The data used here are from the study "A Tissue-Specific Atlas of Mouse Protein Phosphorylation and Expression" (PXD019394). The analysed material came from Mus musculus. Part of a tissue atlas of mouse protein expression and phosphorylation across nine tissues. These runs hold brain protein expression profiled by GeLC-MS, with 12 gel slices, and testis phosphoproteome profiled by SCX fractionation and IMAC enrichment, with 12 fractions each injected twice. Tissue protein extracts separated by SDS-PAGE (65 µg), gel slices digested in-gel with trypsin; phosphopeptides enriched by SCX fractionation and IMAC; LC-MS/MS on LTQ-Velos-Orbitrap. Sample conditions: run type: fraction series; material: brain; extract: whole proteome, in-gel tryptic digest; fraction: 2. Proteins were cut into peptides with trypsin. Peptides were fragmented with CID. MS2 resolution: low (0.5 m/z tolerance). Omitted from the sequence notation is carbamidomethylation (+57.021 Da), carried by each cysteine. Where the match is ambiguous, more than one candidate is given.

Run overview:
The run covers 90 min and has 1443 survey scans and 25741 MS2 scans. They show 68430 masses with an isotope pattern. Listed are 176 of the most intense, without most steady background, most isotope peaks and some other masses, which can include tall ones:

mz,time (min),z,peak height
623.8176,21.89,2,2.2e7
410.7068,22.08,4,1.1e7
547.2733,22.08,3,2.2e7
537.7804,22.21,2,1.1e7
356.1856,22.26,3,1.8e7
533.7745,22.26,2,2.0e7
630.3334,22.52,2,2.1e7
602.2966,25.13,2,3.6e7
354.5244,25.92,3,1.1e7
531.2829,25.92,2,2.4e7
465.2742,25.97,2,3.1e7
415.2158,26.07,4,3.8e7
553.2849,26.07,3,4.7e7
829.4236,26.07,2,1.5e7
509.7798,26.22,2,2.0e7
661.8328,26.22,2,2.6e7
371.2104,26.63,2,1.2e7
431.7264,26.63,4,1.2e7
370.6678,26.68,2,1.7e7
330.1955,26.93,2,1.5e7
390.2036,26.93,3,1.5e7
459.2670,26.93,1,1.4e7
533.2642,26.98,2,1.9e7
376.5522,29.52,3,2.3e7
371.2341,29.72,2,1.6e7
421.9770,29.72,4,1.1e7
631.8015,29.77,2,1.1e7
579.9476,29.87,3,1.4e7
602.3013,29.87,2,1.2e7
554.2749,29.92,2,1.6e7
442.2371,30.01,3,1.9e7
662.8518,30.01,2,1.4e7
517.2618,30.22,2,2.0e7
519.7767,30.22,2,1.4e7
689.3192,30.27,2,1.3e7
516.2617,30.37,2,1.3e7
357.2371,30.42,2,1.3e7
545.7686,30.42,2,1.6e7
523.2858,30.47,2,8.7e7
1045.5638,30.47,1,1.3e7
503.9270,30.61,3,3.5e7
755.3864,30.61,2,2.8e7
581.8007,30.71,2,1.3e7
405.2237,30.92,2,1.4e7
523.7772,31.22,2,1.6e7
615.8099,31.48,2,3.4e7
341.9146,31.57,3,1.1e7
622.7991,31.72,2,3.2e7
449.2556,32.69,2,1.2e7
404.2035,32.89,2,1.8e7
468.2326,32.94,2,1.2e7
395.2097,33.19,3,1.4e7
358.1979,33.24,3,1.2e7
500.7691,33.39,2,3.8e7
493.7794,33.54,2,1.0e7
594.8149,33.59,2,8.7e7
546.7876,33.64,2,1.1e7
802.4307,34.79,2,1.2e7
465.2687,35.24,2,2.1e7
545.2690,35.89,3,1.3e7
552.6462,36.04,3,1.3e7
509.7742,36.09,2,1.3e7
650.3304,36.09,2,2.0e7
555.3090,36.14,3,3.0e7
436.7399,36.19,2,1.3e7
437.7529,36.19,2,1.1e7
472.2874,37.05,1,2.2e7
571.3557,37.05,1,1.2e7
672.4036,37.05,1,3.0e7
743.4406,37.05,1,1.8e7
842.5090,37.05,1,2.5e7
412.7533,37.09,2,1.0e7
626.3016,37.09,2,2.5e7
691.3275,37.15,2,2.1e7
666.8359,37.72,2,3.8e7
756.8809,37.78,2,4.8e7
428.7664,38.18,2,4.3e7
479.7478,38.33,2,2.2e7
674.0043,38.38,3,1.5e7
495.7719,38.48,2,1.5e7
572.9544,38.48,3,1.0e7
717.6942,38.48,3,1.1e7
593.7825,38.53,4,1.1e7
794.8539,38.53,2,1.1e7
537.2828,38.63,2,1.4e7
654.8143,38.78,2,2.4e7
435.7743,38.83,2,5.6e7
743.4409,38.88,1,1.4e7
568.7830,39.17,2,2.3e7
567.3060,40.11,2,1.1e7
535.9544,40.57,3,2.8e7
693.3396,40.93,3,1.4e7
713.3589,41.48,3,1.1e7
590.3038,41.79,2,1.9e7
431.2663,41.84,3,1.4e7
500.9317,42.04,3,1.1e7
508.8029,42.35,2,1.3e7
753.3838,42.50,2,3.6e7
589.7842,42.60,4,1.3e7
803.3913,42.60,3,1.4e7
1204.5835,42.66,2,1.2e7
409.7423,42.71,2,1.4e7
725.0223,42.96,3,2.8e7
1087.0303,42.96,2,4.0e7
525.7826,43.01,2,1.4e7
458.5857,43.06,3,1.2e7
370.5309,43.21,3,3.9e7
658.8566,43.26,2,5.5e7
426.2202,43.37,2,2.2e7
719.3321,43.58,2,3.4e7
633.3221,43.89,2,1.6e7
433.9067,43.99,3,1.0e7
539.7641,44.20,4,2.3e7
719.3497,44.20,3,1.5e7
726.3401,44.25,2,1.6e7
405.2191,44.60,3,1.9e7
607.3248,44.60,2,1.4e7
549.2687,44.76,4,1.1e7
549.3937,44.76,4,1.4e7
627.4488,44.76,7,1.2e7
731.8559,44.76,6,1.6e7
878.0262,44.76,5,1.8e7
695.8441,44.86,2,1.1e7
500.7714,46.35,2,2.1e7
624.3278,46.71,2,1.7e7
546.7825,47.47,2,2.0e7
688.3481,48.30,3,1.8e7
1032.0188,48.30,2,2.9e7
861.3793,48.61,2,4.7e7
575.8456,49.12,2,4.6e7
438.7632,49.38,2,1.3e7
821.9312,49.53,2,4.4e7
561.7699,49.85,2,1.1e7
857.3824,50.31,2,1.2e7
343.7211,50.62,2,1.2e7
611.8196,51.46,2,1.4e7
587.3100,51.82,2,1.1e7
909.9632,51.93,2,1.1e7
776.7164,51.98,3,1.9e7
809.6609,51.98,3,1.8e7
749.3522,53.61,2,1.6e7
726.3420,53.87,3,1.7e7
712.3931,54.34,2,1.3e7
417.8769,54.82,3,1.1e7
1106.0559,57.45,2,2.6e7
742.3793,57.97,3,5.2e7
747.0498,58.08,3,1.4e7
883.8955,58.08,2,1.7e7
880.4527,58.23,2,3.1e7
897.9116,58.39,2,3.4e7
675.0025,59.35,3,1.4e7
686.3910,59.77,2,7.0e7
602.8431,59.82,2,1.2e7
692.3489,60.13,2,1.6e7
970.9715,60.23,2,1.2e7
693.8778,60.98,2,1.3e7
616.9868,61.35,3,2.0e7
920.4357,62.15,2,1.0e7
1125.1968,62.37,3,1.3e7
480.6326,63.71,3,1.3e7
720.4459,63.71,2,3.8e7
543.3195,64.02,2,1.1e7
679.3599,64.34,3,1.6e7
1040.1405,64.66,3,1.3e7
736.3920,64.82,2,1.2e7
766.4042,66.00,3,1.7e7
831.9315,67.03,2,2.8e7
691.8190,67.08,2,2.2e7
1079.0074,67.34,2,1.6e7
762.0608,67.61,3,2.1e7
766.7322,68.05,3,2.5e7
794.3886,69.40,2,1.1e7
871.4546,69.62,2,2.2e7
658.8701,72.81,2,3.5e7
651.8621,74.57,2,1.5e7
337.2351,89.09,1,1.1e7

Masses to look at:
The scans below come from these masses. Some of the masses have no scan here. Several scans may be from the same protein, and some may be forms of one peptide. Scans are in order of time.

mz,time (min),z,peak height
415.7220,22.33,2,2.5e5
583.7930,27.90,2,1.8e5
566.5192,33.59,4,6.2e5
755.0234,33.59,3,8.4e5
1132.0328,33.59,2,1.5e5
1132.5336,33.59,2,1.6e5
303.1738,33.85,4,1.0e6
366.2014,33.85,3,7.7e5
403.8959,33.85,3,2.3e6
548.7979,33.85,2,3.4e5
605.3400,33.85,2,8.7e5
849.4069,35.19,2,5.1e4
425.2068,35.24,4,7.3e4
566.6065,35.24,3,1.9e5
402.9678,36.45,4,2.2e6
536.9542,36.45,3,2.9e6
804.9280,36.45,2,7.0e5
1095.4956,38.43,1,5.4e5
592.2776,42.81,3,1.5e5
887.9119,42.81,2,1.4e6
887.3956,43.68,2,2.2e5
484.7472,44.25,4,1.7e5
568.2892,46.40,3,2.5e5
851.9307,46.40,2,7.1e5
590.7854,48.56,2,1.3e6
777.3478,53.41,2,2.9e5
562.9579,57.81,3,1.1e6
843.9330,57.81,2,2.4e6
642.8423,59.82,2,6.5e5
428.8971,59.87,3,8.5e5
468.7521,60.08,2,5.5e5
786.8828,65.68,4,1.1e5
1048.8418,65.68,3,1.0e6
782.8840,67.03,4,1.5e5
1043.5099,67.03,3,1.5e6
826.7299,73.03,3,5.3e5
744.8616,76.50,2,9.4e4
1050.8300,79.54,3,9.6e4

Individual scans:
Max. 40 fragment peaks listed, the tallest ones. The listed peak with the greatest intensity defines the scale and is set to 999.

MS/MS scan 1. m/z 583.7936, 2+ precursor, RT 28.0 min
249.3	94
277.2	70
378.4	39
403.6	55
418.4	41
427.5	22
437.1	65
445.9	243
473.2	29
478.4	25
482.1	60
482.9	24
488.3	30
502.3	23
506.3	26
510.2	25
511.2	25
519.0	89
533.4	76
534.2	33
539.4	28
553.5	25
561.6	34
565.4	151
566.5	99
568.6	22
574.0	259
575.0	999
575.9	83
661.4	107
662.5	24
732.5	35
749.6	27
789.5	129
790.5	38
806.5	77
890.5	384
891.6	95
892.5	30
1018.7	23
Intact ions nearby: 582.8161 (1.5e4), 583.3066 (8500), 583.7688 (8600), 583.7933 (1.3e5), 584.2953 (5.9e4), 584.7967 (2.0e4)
What each peak is: 249.3 is a2; 277.2 is b2; 378.4 is b3; 418.4 is y4; 445.9 is y9^2+; 478.4 is a5; 488.3 is b5-H2O; 502.3 is y10^2+; 506.3 is b5; 533.4 is y5; 534.2 is y5 M+1; 575.0 is precursor-H2O^2+; 661.4 is y6; 662.5 is y6 M+1; 789.5 is y8; 790.5 is y8 M+1; 806.5 is b8; 890.5 is y9; 891.6 is y9 M+1
Putative peptide: YLTGAQDGSVR
Est. probability: 99%
Protein: DmX-like protein 2 (Dmxl2, Q8BPN8) (or a close relative)

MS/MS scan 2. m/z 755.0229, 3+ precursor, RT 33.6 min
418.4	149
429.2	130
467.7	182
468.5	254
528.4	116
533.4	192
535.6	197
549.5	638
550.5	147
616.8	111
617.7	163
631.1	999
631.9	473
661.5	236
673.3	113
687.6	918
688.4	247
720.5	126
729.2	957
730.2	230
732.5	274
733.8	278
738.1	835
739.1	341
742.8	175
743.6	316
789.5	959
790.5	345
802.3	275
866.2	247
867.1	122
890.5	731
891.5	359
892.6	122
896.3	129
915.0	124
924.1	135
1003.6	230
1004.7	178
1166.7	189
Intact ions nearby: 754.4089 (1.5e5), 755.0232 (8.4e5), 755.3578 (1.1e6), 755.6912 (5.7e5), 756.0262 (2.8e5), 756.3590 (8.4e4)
Relative to scan 1, this peptide measures about 1096.47 Da heavier. Recurring here: scan 1's y4, y5, y6, y8 and y9.
What each peak is: 418.4 is y4; 467.7 is b8^2+; 533.4 is y5; 549.5 is b9^2+; 631.1 is b10^2+; 661.5 is y6; 687.6 is b11^2+; 720.5 is y13-H2O^2+; 729.2 is y13^2+ or b12-H2O^2+; 732.5 is y7; 738.1 is b12^2+; 789.5 is y8; 790.5 is y8 M+1; 802.3 is b14^2+; 866.2 is b15^2+; 890.5 is y9; 891.5 is y9 M+1; 896.3 is y16^2+; 1003.6 is y10; 1004.7 is y10 M+1; 1166.7 is y11
Putative peptide: M(+15.99)TSHPVHQYYLTGAQDGSVR
Est. probability: 99%
Protein: DmX-like protein 2 (Dmxl2, Q8BPN8)

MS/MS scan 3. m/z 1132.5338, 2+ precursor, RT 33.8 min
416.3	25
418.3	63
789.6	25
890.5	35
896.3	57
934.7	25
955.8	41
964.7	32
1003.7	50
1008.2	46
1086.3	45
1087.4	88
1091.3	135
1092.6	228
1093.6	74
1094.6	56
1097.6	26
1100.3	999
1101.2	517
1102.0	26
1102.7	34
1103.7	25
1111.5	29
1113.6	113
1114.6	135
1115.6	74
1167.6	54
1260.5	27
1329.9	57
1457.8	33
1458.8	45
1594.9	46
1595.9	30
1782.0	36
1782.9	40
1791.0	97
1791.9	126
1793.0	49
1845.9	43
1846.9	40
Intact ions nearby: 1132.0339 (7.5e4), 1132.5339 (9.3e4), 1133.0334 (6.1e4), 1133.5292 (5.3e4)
What each peak is: 418.3 is y4; 789.6 is y8; 890.5 is y9; 896.3 is y16^2+; 934.7 is b8; 964.7 is y17^2+; 1003.7 is y10; 1008.2 is y18^2+; 1097.6 is b9; 1260.5 is b10; 1329.9 is y12; 1594.9 is y14; 1595.9 is y14 M+1; 1791.0 is y16; 1791.9 is y16 M+1; 1845.9 is b16; 1846.9 is b16 M+1
Putative peptide: M(+15.99)TSHPVHQYYLTGAQDGSVR picked at isotope +1
Est. probability: 90%
Protein: DmX-like protein 2 (Dmxl2, Q8BPN8)

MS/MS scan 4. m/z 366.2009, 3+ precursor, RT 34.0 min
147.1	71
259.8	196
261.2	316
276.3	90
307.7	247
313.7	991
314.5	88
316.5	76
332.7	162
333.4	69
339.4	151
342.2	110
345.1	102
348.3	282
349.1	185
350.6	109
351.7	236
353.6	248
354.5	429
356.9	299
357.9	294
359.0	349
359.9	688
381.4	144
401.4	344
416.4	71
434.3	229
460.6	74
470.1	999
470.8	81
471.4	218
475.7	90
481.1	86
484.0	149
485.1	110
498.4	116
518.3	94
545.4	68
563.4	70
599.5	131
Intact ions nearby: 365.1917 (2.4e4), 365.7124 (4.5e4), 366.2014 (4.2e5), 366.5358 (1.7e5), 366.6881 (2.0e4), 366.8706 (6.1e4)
What each peak is: 147.1 is y1; 259.8 is y4^2+; 313.7 is y8^3+; 316.5 is y5^2+; 332.7 is y9^3+; 359.0 is b7^2+; 381.4 is y3; 401.4 is y7^2+; 470.1 is y8^2+; 475.7 is b9^2+; 498.4 is y9^2+; 518.3 is y4
Putative peptide: TGHGLIHSFK
Est. probability: 99%
Protein: DmX-like protein 2 (Dmxl2, Q8BPN8)

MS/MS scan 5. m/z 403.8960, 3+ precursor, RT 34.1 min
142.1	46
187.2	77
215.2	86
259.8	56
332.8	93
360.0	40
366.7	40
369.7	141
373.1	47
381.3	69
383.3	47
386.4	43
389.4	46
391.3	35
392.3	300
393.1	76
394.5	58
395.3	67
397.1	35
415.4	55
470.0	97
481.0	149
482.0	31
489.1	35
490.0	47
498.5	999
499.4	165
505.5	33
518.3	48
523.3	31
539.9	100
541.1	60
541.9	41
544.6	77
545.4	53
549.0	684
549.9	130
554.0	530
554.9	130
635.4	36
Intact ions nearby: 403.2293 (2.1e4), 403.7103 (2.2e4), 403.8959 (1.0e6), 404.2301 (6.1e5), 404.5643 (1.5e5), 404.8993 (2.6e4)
Against scan 4, the neutral mass is about 113.09 Da heavier. The two peak together, so the shorter may have broken off the longer in the ion source. The peaks in common include scan 4's y4, y8^2+, y9^2+ and y9^3+. Shifted by that mass, divided by the ion's charge: that scan's b7^2+ to 415.4 (b8^2+ here).
What each peak is: 187.2 is a2; 215.2 is b2; 332.8 is y9^3+; 391.3 is b4-H2O; 415.4 is b8^2+; 470.0 is y8^2+; 498.5 is y9^2+; 518.3 is y4; 539.9 is y10-H2O^2+; 549.0 is y10^2+
Putative peptide: LTGHGLIHSFK
Est. probability: 99%
Protein: DmX-like protein 2 (Dmxl2, Q8BPN8)

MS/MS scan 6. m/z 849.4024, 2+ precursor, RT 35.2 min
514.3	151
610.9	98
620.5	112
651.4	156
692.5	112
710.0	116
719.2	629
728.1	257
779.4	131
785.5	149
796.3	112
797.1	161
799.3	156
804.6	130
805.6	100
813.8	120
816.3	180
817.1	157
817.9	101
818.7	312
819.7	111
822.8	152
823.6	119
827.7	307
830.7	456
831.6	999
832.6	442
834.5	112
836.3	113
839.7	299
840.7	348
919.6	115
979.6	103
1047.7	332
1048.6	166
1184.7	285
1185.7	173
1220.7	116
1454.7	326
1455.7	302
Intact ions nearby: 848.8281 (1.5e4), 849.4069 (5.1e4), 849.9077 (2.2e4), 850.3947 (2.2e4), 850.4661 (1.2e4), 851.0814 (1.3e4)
What each peak is: 514.3 is b4; 610.9 is b11^2+; 651.4 is b5; 692.5 is b12^2+; 719.2 is y13^2+ or y6; 728.1 is b13^2+; 779.4 is b7; 799.3 is y14^2+; 818.7 is y7; 819.7 is y7 M+1; 840.7 is precursor-H2O^2+; 919.6 is y8; 979.6 is b9; 1047.7 is y10; 1048.6 is y10 M+1; 1184.7 is y11; 1185.7 is y11 M+1; 1220.7 is b11; 1454.7 is b13; 1455.7 is b13 M+1
Putative peptide: TCHDHGATVLQYAPK
Est. probability: 99%
Protein: DmX-like protein 2 (Dmxl2, Q8BPN8)

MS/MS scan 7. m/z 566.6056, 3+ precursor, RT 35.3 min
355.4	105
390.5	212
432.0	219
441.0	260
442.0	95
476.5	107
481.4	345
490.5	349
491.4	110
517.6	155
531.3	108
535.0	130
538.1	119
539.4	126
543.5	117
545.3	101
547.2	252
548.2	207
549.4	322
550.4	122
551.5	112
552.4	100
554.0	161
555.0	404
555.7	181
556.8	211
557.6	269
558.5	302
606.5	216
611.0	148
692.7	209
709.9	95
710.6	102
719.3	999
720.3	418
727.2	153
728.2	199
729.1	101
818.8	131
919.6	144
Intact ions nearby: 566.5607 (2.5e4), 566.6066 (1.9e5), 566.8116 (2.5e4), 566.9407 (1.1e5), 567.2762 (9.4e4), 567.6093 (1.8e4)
Same neutral mass as scan 6, in a different charge state and at about the same time. Recurring here: scan 6's b11^2+, b12^2+, b13^2+ and y8.
What each peak is: 390.5 is b7^2+; 441.0 is b8^2+; 481.4 is b9-H2O^2+; 490.5 is b9^2+; 547.2 is b10^2+; 606.5 is y5; 611.0 is b11^2+; 692.7 is b12^2+; 719.3 is y6 or y13^2+; 728.2 is b13^2+; 919.6 is y8
Putative peptide: TCHDHGATVLQYAPK
Est. probability: 98%
Protein: DmX-like protein 2 (Dmxl2, Q8BPN8)

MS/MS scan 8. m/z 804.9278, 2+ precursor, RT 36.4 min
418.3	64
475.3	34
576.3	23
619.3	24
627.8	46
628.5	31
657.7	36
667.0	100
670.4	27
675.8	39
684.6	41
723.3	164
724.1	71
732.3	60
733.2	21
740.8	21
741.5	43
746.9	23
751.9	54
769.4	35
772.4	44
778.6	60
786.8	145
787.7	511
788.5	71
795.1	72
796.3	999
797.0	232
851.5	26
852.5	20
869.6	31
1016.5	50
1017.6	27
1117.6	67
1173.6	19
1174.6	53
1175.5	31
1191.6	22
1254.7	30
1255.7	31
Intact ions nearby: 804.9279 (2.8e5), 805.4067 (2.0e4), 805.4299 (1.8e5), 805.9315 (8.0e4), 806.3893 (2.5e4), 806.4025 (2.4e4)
What each peak is: 418.3 is y4; 475.3 is b4-NH3; 576.3 is b5-NH3; 627.8 is y11^2+; 670.4 is y6; 684.6 is y12^2+; 723.3 is b6-NH3 or y7-H2O; 741.5 is y7; 796.3 is precursor-H2O^2+; 869.6 is y8; 1016.5 is y9; 1017.6 is y9 M+1; 1117.6 is y10; 1173.6 is b10-H2O; 1174.6 is b10-NH3; 1175.5 is b10-NH3 M+1; 1191.6 is b10; 1254.7 is y11
Putative peptide: QLIHTFQAHDSAIK
Est. probability: 99%
Protein: DmX-like protein 2 (Dmxl2, Q8BPN8)

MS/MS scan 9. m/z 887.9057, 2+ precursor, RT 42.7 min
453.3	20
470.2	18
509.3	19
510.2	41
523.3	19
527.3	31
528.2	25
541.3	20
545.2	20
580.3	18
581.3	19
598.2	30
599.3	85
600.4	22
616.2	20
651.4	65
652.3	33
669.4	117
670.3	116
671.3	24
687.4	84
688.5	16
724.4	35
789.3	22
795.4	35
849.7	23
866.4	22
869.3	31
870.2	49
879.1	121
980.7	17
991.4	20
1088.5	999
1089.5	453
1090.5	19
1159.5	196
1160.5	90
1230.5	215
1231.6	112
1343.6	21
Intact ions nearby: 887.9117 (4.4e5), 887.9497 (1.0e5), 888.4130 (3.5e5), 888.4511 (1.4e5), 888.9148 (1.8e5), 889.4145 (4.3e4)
What each peak is: 527.3 is b5-H2O; 598.2 is b6-H2O; 599.3 is b6-NH3; 600.4 is b6-NH3 M+1; 669.4 is b7-H2O; 687.4 is b7; 688.5 is b7 M+1; 724.4 is y6; 795.4 is y7; 879.1 is precursor-H2O^2+; 991.4 is y9; 1088.5 is y10; 1089.5 is y10 M+1; 1159.5 is y11; 1160.5 is y11 M+1; 1230.5 is y12; 1231.6 is y12 M+1; 1343.6 is y13
Putative peptide: QSESIAAPPVASEDMDK
Est. probability: 90%
Protein: DmX-like protein 2 (Dmxl2, Q8BPN8)

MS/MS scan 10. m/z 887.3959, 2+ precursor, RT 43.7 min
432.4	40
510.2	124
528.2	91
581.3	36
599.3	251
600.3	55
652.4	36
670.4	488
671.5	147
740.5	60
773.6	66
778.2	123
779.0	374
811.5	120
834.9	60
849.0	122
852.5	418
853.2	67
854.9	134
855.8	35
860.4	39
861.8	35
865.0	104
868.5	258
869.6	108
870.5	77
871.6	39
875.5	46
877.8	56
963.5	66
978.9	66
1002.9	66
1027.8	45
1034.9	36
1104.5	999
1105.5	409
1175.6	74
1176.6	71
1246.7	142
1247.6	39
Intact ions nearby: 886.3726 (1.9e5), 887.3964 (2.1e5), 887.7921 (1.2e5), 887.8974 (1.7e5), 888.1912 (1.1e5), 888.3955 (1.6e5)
What each peak is: 510.2 is b5-H2O; 528.2 is b5; 581.3 is b6-H2O; 599.3 is b6; 600.3 is b6 M+1; 652.4 is b7-H2O; 670.4 is b7; 671.5 is b7 M+1; 740.5 is y6; 811.5 is y7; 963.5 is b10; 1104.5 is y10; 1105.5 is y10 M+1; 1175.6 is y11; 1246.7 is y12; 1247.6 is y12 M+1
Putative peptide: (-17.03)-QSESIAAPPVASEDM(+15.99)DK
Est. probability: 90%
Protein: DmX-like protein 2 (Dmxl2, Q8BPN8)

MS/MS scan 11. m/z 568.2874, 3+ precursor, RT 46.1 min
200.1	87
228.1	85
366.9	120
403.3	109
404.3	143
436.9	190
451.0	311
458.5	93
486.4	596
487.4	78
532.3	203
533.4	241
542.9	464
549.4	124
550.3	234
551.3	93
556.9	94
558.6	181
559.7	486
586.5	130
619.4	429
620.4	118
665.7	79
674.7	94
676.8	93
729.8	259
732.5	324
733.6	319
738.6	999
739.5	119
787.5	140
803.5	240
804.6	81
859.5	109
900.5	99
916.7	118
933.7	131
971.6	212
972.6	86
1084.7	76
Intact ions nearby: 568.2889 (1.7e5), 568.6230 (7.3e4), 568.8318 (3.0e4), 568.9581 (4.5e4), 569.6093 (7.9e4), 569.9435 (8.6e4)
What each peak is: 228.1 is b2; 366.9 is y6^2+; 404.3 is y3; 451.0 is b9^2+; 486.4 is b10^2+; 532.3 is y4; 542.9 is b11^2+; 586.5 is b12^2+; 619.4 is y5; 620.4 is y5 M+1; 665.7 is y12-H2O^2+; 674.7 is y12^2+; 732.5 is y6; 738.6 is y14^2+; 787.5 is b8; 803.5 is y7; 804.6 is y7 M+1; 900.5 is b9; 916.7 is y8; 971.6 is b10; 972.6 is b10 M+1; 1084.7 is b11
Putative peptide: NIGAGVM(+15.99)QIAISQDNR
Est. probability: 99%
Protein: DmX-like protein 2 (Dmxl2, Q8BPN8)

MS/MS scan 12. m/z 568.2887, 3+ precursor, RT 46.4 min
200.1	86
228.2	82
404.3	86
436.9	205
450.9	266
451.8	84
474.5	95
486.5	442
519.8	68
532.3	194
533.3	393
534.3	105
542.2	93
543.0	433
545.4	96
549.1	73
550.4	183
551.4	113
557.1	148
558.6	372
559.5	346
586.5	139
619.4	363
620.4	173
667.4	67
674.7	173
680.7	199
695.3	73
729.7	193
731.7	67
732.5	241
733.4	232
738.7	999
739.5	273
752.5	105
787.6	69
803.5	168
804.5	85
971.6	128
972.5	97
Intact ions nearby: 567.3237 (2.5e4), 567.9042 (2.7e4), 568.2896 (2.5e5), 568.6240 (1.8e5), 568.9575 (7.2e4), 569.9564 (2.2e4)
The same precursor as scan 11 and at about the same time. Shared peaks include that scan's b12^2+, y3, y4, y5, y6, y7, y12^2+ and y14^2+.
What each peak is: 228.2 is b2; 404.3 is y3; 450.9 is b9^2+; 486.5 is b10^2+; 532.3 is y4; 543.0 is b11^2+; 586.5 is b12^2+; 619.4 is y5; 620.4 is y5 M+1; 674.7 is y12^2+; 729.7 is y14-H2O^2+; 732.5 is y6; 738.7 is y14^2+; 787.6 is b8; 803.5 is y7; 804.5 is y7 M+1; 971.6 is b10; 972.5 is b10 M+1
Putative peptide: NIGAGVM(+15.99)QIAISQDNR
Est. probability: 99%
Protein: DmX-like protein 2 (Dmxl2, Q8BPN8)

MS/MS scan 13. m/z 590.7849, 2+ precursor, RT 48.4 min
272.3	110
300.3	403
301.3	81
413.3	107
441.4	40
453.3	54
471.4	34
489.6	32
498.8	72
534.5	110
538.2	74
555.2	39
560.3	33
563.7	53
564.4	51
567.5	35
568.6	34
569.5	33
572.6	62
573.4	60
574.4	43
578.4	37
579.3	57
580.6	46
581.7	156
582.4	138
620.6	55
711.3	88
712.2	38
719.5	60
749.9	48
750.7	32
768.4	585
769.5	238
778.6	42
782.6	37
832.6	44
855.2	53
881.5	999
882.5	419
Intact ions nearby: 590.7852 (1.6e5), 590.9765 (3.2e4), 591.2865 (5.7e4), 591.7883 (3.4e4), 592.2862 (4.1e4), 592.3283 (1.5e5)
What each peak is: 272.3 is a2; 300.3 is b2; 413.3 is b3; 441.4 is y7^2+; 453.3 is y3; 534.5 is y8^2+; 564.4 is y4-H2O; 581.7 is precursor-H2O^2+; 711.3 is y5; 712.2 is y5 M+1; 768.4 is y6; 769.5 is y6 M+1; 881.5 is y7; 882.5 is y7 M+1
Putative peptide: IWIGEEYDR
Est. probability: 99%
Protein: DmX-like protein 2 (Dmxl2, Q8BPN8)

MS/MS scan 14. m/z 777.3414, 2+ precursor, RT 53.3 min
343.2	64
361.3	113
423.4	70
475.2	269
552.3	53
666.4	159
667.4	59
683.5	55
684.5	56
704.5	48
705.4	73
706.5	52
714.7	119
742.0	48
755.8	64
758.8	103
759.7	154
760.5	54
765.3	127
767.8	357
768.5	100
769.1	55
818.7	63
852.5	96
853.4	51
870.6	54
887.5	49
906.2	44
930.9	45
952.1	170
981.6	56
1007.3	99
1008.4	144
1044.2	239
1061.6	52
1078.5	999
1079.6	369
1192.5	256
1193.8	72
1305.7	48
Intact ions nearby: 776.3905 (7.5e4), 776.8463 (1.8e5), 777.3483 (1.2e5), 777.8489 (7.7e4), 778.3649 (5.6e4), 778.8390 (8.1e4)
What each peak is: 343.2 is b3-H2O; 361.3 is b3; 423.4 is y3; 475.2 is b4; 552.3 is y4; 666.4 is y5; 667.4 is y5 M+1; 683.5 is b6-H2O; 684.5 is b6-NH3; 767.8 is precursor-H2O^2+; 852.5 is y6; 853.4 is y6 M+1; 887.5 is b7; 981.6 is y7; 1061.6 is y8-NH3; 1078.5 is y8; 1079.6 is y8 M+1; 1192.5 is y9; 1305.7 is y10
Putative peptide: CSLNPEWNETFR picked at isotope +1
Est. probability: 90%
Protein: Protein kinase C beta type (Prkcb, P68404)

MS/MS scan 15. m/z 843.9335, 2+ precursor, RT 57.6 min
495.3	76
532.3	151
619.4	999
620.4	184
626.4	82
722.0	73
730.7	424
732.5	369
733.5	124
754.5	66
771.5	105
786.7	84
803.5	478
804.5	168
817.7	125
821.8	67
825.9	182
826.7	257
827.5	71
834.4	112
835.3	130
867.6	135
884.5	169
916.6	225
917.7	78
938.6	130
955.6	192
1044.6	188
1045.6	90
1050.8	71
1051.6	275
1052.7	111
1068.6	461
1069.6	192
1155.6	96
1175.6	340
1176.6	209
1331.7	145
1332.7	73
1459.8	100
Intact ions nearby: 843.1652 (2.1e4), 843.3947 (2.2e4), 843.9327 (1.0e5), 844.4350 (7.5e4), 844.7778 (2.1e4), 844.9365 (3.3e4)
Against scan 11, the neutral mass is about 15.99 Da lighter. Recurring here: that scan's y4, y5, y6, y7 and y8. Shifted by that mass, divided by the ion's charge: that scan's b8 to 771.5, b9 to 884.5, b10 to 955.6, b11 to 1068.6, y14^2+ to 730.7.
What each peak is: 495.3 is b6-NH3; 532.3 is y4; 619.4 is y5; 620.4 is y5 M+1; 626.4 is b7-NH3; 730.7 is y14^2+; 732.5 is y6; 733.5 is y6 M+1; 754.5 is b8-NH3; 771.5 is b8; 803.5 is y7; 804.5 is y7 M+1; 835.3 is precursor-H2O^2+; 867.6 is b9-NH3; 884.5 is b9; 916.6 is y8; 917.7 is y8 M+1; 938.6 is b10-NH3; 955.6 is b10; 1044.6 is y9; 1045.6 is y9 M+1; 1050.8 is b11-H2O; 1051.6 is b11-NH3; 1052.7 is b11-NH3 M+1; 1068.6 is b11; 1069.6 is b11 M+1; 1155.6 is b12; 1175.6 is y10; 1176.6 is y10 M+1; 1331.7 is y12; 1332.7 is y12 M+1; 1459.8 is y14
Putative peptide: NIGAGVMQIAISQDNR
Est. probability: 99%
Protein: DmX-like protein 2 (Dmxl2, Q8BPN8)

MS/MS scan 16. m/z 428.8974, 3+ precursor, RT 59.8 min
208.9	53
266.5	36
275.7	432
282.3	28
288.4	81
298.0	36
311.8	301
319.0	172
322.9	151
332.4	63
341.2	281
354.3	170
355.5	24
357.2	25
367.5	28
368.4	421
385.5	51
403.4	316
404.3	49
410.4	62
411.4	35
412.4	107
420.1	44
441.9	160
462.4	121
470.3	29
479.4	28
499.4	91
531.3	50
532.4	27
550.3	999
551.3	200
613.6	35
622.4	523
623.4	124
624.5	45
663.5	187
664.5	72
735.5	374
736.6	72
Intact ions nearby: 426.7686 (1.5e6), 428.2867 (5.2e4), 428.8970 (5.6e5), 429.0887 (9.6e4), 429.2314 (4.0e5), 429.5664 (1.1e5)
What each peak is: 275.7 is y4^2+; 288.4 is y2; 311.8 is b5^2+; 368.4 is b6^2+; 403.4 is y3; 404.3 is y3 M+1; 412.4 is y6^2+; 441.9 is b7^2+; 462.4 is b4; 499.4 is b8^2+; 550.3 is y4 or y8^2+; 622.4 is b5; 623.4 is b5 M+1; 663.5 is y5; 664.5 is y5 M+1; 735.5 is b6; 736.6 is b6 M+1
Putative peptide: KGYICIFDIR
Est. probability: 99%
Protein: DmX-like protein 2 (Dmxl2, Q8BPN8)

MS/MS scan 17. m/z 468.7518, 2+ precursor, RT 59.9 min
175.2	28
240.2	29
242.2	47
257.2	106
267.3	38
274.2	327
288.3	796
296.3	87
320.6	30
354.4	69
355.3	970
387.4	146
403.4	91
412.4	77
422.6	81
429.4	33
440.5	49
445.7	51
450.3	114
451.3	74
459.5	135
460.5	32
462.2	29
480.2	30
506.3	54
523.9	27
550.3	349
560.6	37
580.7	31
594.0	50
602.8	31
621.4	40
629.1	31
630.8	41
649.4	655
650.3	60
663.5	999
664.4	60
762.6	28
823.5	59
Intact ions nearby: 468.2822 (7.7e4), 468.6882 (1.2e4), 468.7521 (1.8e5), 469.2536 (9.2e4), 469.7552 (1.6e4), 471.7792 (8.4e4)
Compared with scan 16, the neutral mass is about 348.18 Da lighter. The peaks in common include that scan's y2, y5 and y6^2+. Shifted by that mass: that scan's b5 to 274.2 (b2 here), b6 to 387.4 (b3 here).
What each peak is: 175.2 is y1; 257.2 is b2-NH3; 274.2 is b2; 288.3 is y2; 387.4 is b3; 403.4 is y3 or y6-H2O^2+; 412.4 is y6^2+; 550.3 is y4; 621.4 is a5; 649.4 is b5; 650.3 is b5 M+1; 663.5 is y5; 664.4 is y5 M+1; 762.6 is b6; 823.5 is y6
Putative peptide: ICIFDIR
Est. probability: 99%
Protein: DmX-like protein 2 (Dmxl2, Q8BPN8)

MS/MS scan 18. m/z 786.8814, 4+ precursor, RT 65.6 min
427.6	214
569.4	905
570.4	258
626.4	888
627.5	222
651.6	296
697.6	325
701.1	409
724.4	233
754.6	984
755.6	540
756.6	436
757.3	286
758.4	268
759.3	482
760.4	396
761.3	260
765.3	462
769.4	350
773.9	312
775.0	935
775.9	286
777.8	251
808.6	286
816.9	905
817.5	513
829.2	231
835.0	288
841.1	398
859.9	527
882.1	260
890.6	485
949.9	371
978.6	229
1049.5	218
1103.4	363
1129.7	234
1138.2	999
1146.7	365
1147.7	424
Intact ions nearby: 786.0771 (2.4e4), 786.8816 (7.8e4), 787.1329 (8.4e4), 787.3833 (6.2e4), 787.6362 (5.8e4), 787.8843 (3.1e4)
What each peak is: 427.6 is y9^2+; 569.4 is y5; 570.4 is y5 M+1; 626.4 is y6; 627.5 is y6 M+1; 651.6 is b11^2+; 697.6 is y7; 701.1 is b12^2+; 754.6 is y8; 755.6 is y8 M+1; 765.3 is y15^2+; 808.6 is b14^2+; 1103.4 is b19^2+; 1146.7 is b20^2+
Putative peptide: M(+15.99)DHFEGPPPNYVNTYPTDLSVGAGPAILR
Est. probability: 90%
Protein: DmX-like protein 2 (Dmxl2, Q8BPN8)

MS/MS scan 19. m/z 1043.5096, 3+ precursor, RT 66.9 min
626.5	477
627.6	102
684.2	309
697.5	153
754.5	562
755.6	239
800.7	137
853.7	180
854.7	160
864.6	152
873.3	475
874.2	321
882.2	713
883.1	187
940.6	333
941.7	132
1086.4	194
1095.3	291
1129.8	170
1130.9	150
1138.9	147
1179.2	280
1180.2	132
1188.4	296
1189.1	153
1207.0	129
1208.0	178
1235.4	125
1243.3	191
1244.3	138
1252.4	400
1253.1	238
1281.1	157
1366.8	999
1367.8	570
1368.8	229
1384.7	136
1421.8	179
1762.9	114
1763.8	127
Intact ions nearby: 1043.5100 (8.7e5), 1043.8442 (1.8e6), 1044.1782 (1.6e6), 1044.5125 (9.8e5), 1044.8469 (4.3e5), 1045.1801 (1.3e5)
Compared with scan 18, this peptide measures about 15.99 Da lighter. Recurring here: scan 18's y6, y7 and y8. Shifted by that mass, divided by the ion's charge: scan 18's b14^2+ to 800.7, b19^2+ to 1095.3, b20^2+ to 1138.9.
What each peak is: 626.5 is y6; 627.6 is y6 M+1; 684.2 is y14^2+; 697.5 is y7; 754.5 is y8; 755.6 is y8 M+1; 800.7 is b14^2+; 853.7 is y9; 873.3 is y17^2+; 882.2 is b15^2+; 940.6 is y10; 941.7 is y10 M+1; 1095.3 is b19^2+; 1138.9 is b20^2+; 1179.2 is b21-H2O^2+; 1188.4 is b21^2+; 1207.0 is y23^2+; 1235.4 is y24^2+; 1243.3 is b23-H2O^2+; 1252.4 is b23^2+; 1281.1 is b24^2+; 1366.8 is y14; 1367.8 is y14 M+1; 1384.7 is b12; 1762.9 is b15; 1763.8 is b15 M+1
Putative peptide: MDHFEGPPPNYVNTYPTDLSVGAGPAILR
Est. probability: 90%
Protein: DmX-like protein 2 (Dmxl2, Q8BPN8)

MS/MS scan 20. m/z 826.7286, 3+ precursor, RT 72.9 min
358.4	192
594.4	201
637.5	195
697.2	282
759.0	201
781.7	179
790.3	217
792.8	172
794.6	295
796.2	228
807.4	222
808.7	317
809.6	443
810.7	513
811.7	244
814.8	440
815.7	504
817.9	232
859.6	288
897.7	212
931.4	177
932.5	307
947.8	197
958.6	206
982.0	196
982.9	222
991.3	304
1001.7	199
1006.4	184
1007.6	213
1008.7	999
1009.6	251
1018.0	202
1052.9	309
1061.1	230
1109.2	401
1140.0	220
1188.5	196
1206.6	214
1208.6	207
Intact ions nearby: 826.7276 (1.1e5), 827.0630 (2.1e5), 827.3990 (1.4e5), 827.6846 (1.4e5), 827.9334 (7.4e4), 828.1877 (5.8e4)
What each peak is: 358.4 is y3; 697.2 is b13^2+; 810.7 is b15^2+; 859.6 is y8; 931.4 is b17^2+; 958.6 is y9; 982.0 is b18^2+; 1006.4 is b10; 1008.7 is b19-H2O^2+; 1018.0 is b19^2+; 1061.1 is b20^2+; 1109.2 is b21-H2O^2+; 1188.5 is b12-H2O; 1206.6 is b12
Putative peptide: CGVADGEGFLSIWQVNQTASNPK
Est. probability: 60%
Protein: DmX-like protein 2 (Dmxl2, Q8BPN8), if the peptide is right

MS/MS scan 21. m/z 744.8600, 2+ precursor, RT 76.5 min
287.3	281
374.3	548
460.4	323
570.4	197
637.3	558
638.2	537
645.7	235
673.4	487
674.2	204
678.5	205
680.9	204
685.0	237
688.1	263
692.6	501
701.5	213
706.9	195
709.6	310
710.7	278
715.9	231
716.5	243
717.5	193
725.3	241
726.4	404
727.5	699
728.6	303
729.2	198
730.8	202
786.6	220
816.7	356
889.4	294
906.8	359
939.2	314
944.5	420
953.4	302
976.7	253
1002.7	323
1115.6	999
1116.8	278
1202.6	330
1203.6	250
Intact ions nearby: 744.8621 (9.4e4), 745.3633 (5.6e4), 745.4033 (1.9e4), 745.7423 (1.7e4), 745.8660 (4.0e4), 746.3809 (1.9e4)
What each peak is: 287.3 is y3; 374.3 is y4 or b3; 673.4 is b5; 674.2 is b5 M+1; 701.5 is y7; 816.7 is y8; 889.4 is b7; 1002.7 is y9; 1115.6 is y10; 1202.6 is b10; 1203.6 is b10 M+1
Putative peptide: NVCLWDTLISPGN
Est. probability: 98%
Protein: DmX-like protein 2 (Dmxl2, Q8BPN8)

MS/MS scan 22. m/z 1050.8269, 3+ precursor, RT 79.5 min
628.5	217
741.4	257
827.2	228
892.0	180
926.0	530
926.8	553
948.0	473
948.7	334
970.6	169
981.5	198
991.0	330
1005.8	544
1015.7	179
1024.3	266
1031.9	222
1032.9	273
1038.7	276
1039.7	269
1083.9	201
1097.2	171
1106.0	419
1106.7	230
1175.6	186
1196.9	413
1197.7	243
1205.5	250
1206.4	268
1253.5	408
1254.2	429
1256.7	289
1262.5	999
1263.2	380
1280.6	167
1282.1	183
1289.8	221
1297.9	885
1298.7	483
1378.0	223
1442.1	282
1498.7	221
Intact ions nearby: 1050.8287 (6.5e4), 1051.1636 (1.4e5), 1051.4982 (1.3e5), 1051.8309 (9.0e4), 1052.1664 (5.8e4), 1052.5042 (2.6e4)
What each peak is: 628.5 is y5; 741.4 is y6; 827.2 is b15^2+; 948.0 is b17^2+; 1005.8 is b18^2+; 1083.9 is y19^2+; 1106.0 is b20^2+; 1175.6 is y21^2+; 1205.5 is b22^2+; 1256.7 is y11; 1262.5 is b23^2+; 1282.1 is y23^2+; 1297.9 is b24^2+; 1378.0 is b25^2+; 1442.1 is b26^2+; 1498.7 is y13
Putative peptide: ANCNEIVLASTHDVQELDVTSLLACQSY
Est. probability: 90%
Protein: DmX-like protein 2 (Dmxl2, Q8BPN8)

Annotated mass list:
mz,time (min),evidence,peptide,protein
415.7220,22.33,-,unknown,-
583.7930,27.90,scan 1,YLTGAQDGSVR,Dmxl2 (or a close relative)
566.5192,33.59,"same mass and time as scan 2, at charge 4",M(+15.99)TSHPVHQYYLTGAQDGSVR,Dmxl2
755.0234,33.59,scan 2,M(+15.99)TSHPVHQYYLTGAQDGSVR,Dmxl2
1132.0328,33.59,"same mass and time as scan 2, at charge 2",M(+15.99)TSHPVHQYYLTGAQDGSVR,Dmxl2
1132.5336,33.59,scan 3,M(+15.99)TSHPVHQYYLTGAQDGSVR picked at isotope +1,Dmxl2
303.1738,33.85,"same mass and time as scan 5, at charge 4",LTGHGLIHSFK,Dmxl2
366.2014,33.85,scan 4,TGHGLIHSFK,Dmxl2
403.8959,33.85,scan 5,LTGHGLIHSFK,Dmxl2
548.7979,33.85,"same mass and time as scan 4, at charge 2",TGHGLIHSFK,Dmxl2
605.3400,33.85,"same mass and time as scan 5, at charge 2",LTGHGLIHSFK,Dmxl2
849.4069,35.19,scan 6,TCHDHGATVLQYAPK,Dmxl2
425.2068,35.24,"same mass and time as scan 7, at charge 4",TCHDHGATVLQYAPK,Dmxl2
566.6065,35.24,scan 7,TCHDHGATVLQYAPK,Dmxl2
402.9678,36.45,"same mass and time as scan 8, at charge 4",QLIHTFQAHDSAIK,Dmxl2
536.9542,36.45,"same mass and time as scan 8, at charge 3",QLIHTFQAHDSAIK,Dmxl2
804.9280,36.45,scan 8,QLIHTFQAHDSAIK,Dmxl2
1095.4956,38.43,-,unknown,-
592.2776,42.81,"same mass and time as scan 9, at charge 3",QSESIAAPPVASEDMDK,Dmxl2
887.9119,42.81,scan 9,QSESIAAPPVASEDMDK,Dmxl2
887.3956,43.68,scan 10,(-17.03)-QSESIAAPPVASEDM(+15.99)DK,Dmxl2
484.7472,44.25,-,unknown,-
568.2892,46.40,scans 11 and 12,NIGAGVM(+15.99)QIAISQDNR,Dmxl2
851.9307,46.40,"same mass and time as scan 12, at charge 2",NIGAGVM(+15.99)QIAISQDNR,Dmxl2
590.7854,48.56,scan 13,IWIGEEYDR,Dmxl2
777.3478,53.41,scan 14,CSLNPEWNETFR picked at isotope +1,Prkcb
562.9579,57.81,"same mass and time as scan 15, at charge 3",NIGAGVMQIAISQDNR,Dmxl2
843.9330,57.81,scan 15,NIGAGVMQIAISQDNR,Dmxl2
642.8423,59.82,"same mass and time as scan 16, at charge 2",KGYICIFDIR,Dmxl2
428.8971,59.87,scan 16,KGYICIFDIR,Dmxl2
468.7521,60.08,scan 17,ICIFDIR,Dmxl2
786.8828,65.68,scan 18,M(+15.99)DHFEGPPPNYVNTYPTDLSVGAGPAILR,Dmxl2
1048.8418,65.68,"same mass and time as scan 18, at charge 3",M(+15.99)DHFEGPPPNYVNTYPTDLSVGAGPAILR,Dmxl2
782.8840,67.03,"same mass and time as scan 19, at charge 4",MDHFEGPPPNYVNTYPTDLSVGAGPAILR,Dmxl2
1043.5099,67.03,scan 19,MDHFEGPPPNYVNTYPTDLSVGAGPAILR,Dmxl2
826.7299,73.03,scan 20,CGVADGEGFLSIWQVNQTASNPK (uncertain),"Dmxl2, if the peptide is right"
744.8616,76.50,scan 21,NVCLWDTLISPGN,Dmxl2
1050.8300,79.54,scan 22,ANCNEIVLASTHDVQELDVTSLLACQSY,Dmxl2

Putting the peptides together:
- Scans 1, 2, 3, 4, 5, 6, 7, 8, 9, 10, 11, 12, 13, 15, 16, 17, 18, 19, 21 and 22: 14 peptides of DmX-like protein 2 (Dmxl2, Q8BPN8). These scans cover residues 2393-2409, 2557-2585, 2667-2703, 2765-2784, 2874-2886, 2893-2907, 2917-2926, 2929-2942, 2967-2977 and 2988-3003 of its 3032 residues. 1 of the peptides could also come from a close relative. Scan 20 may belong here too.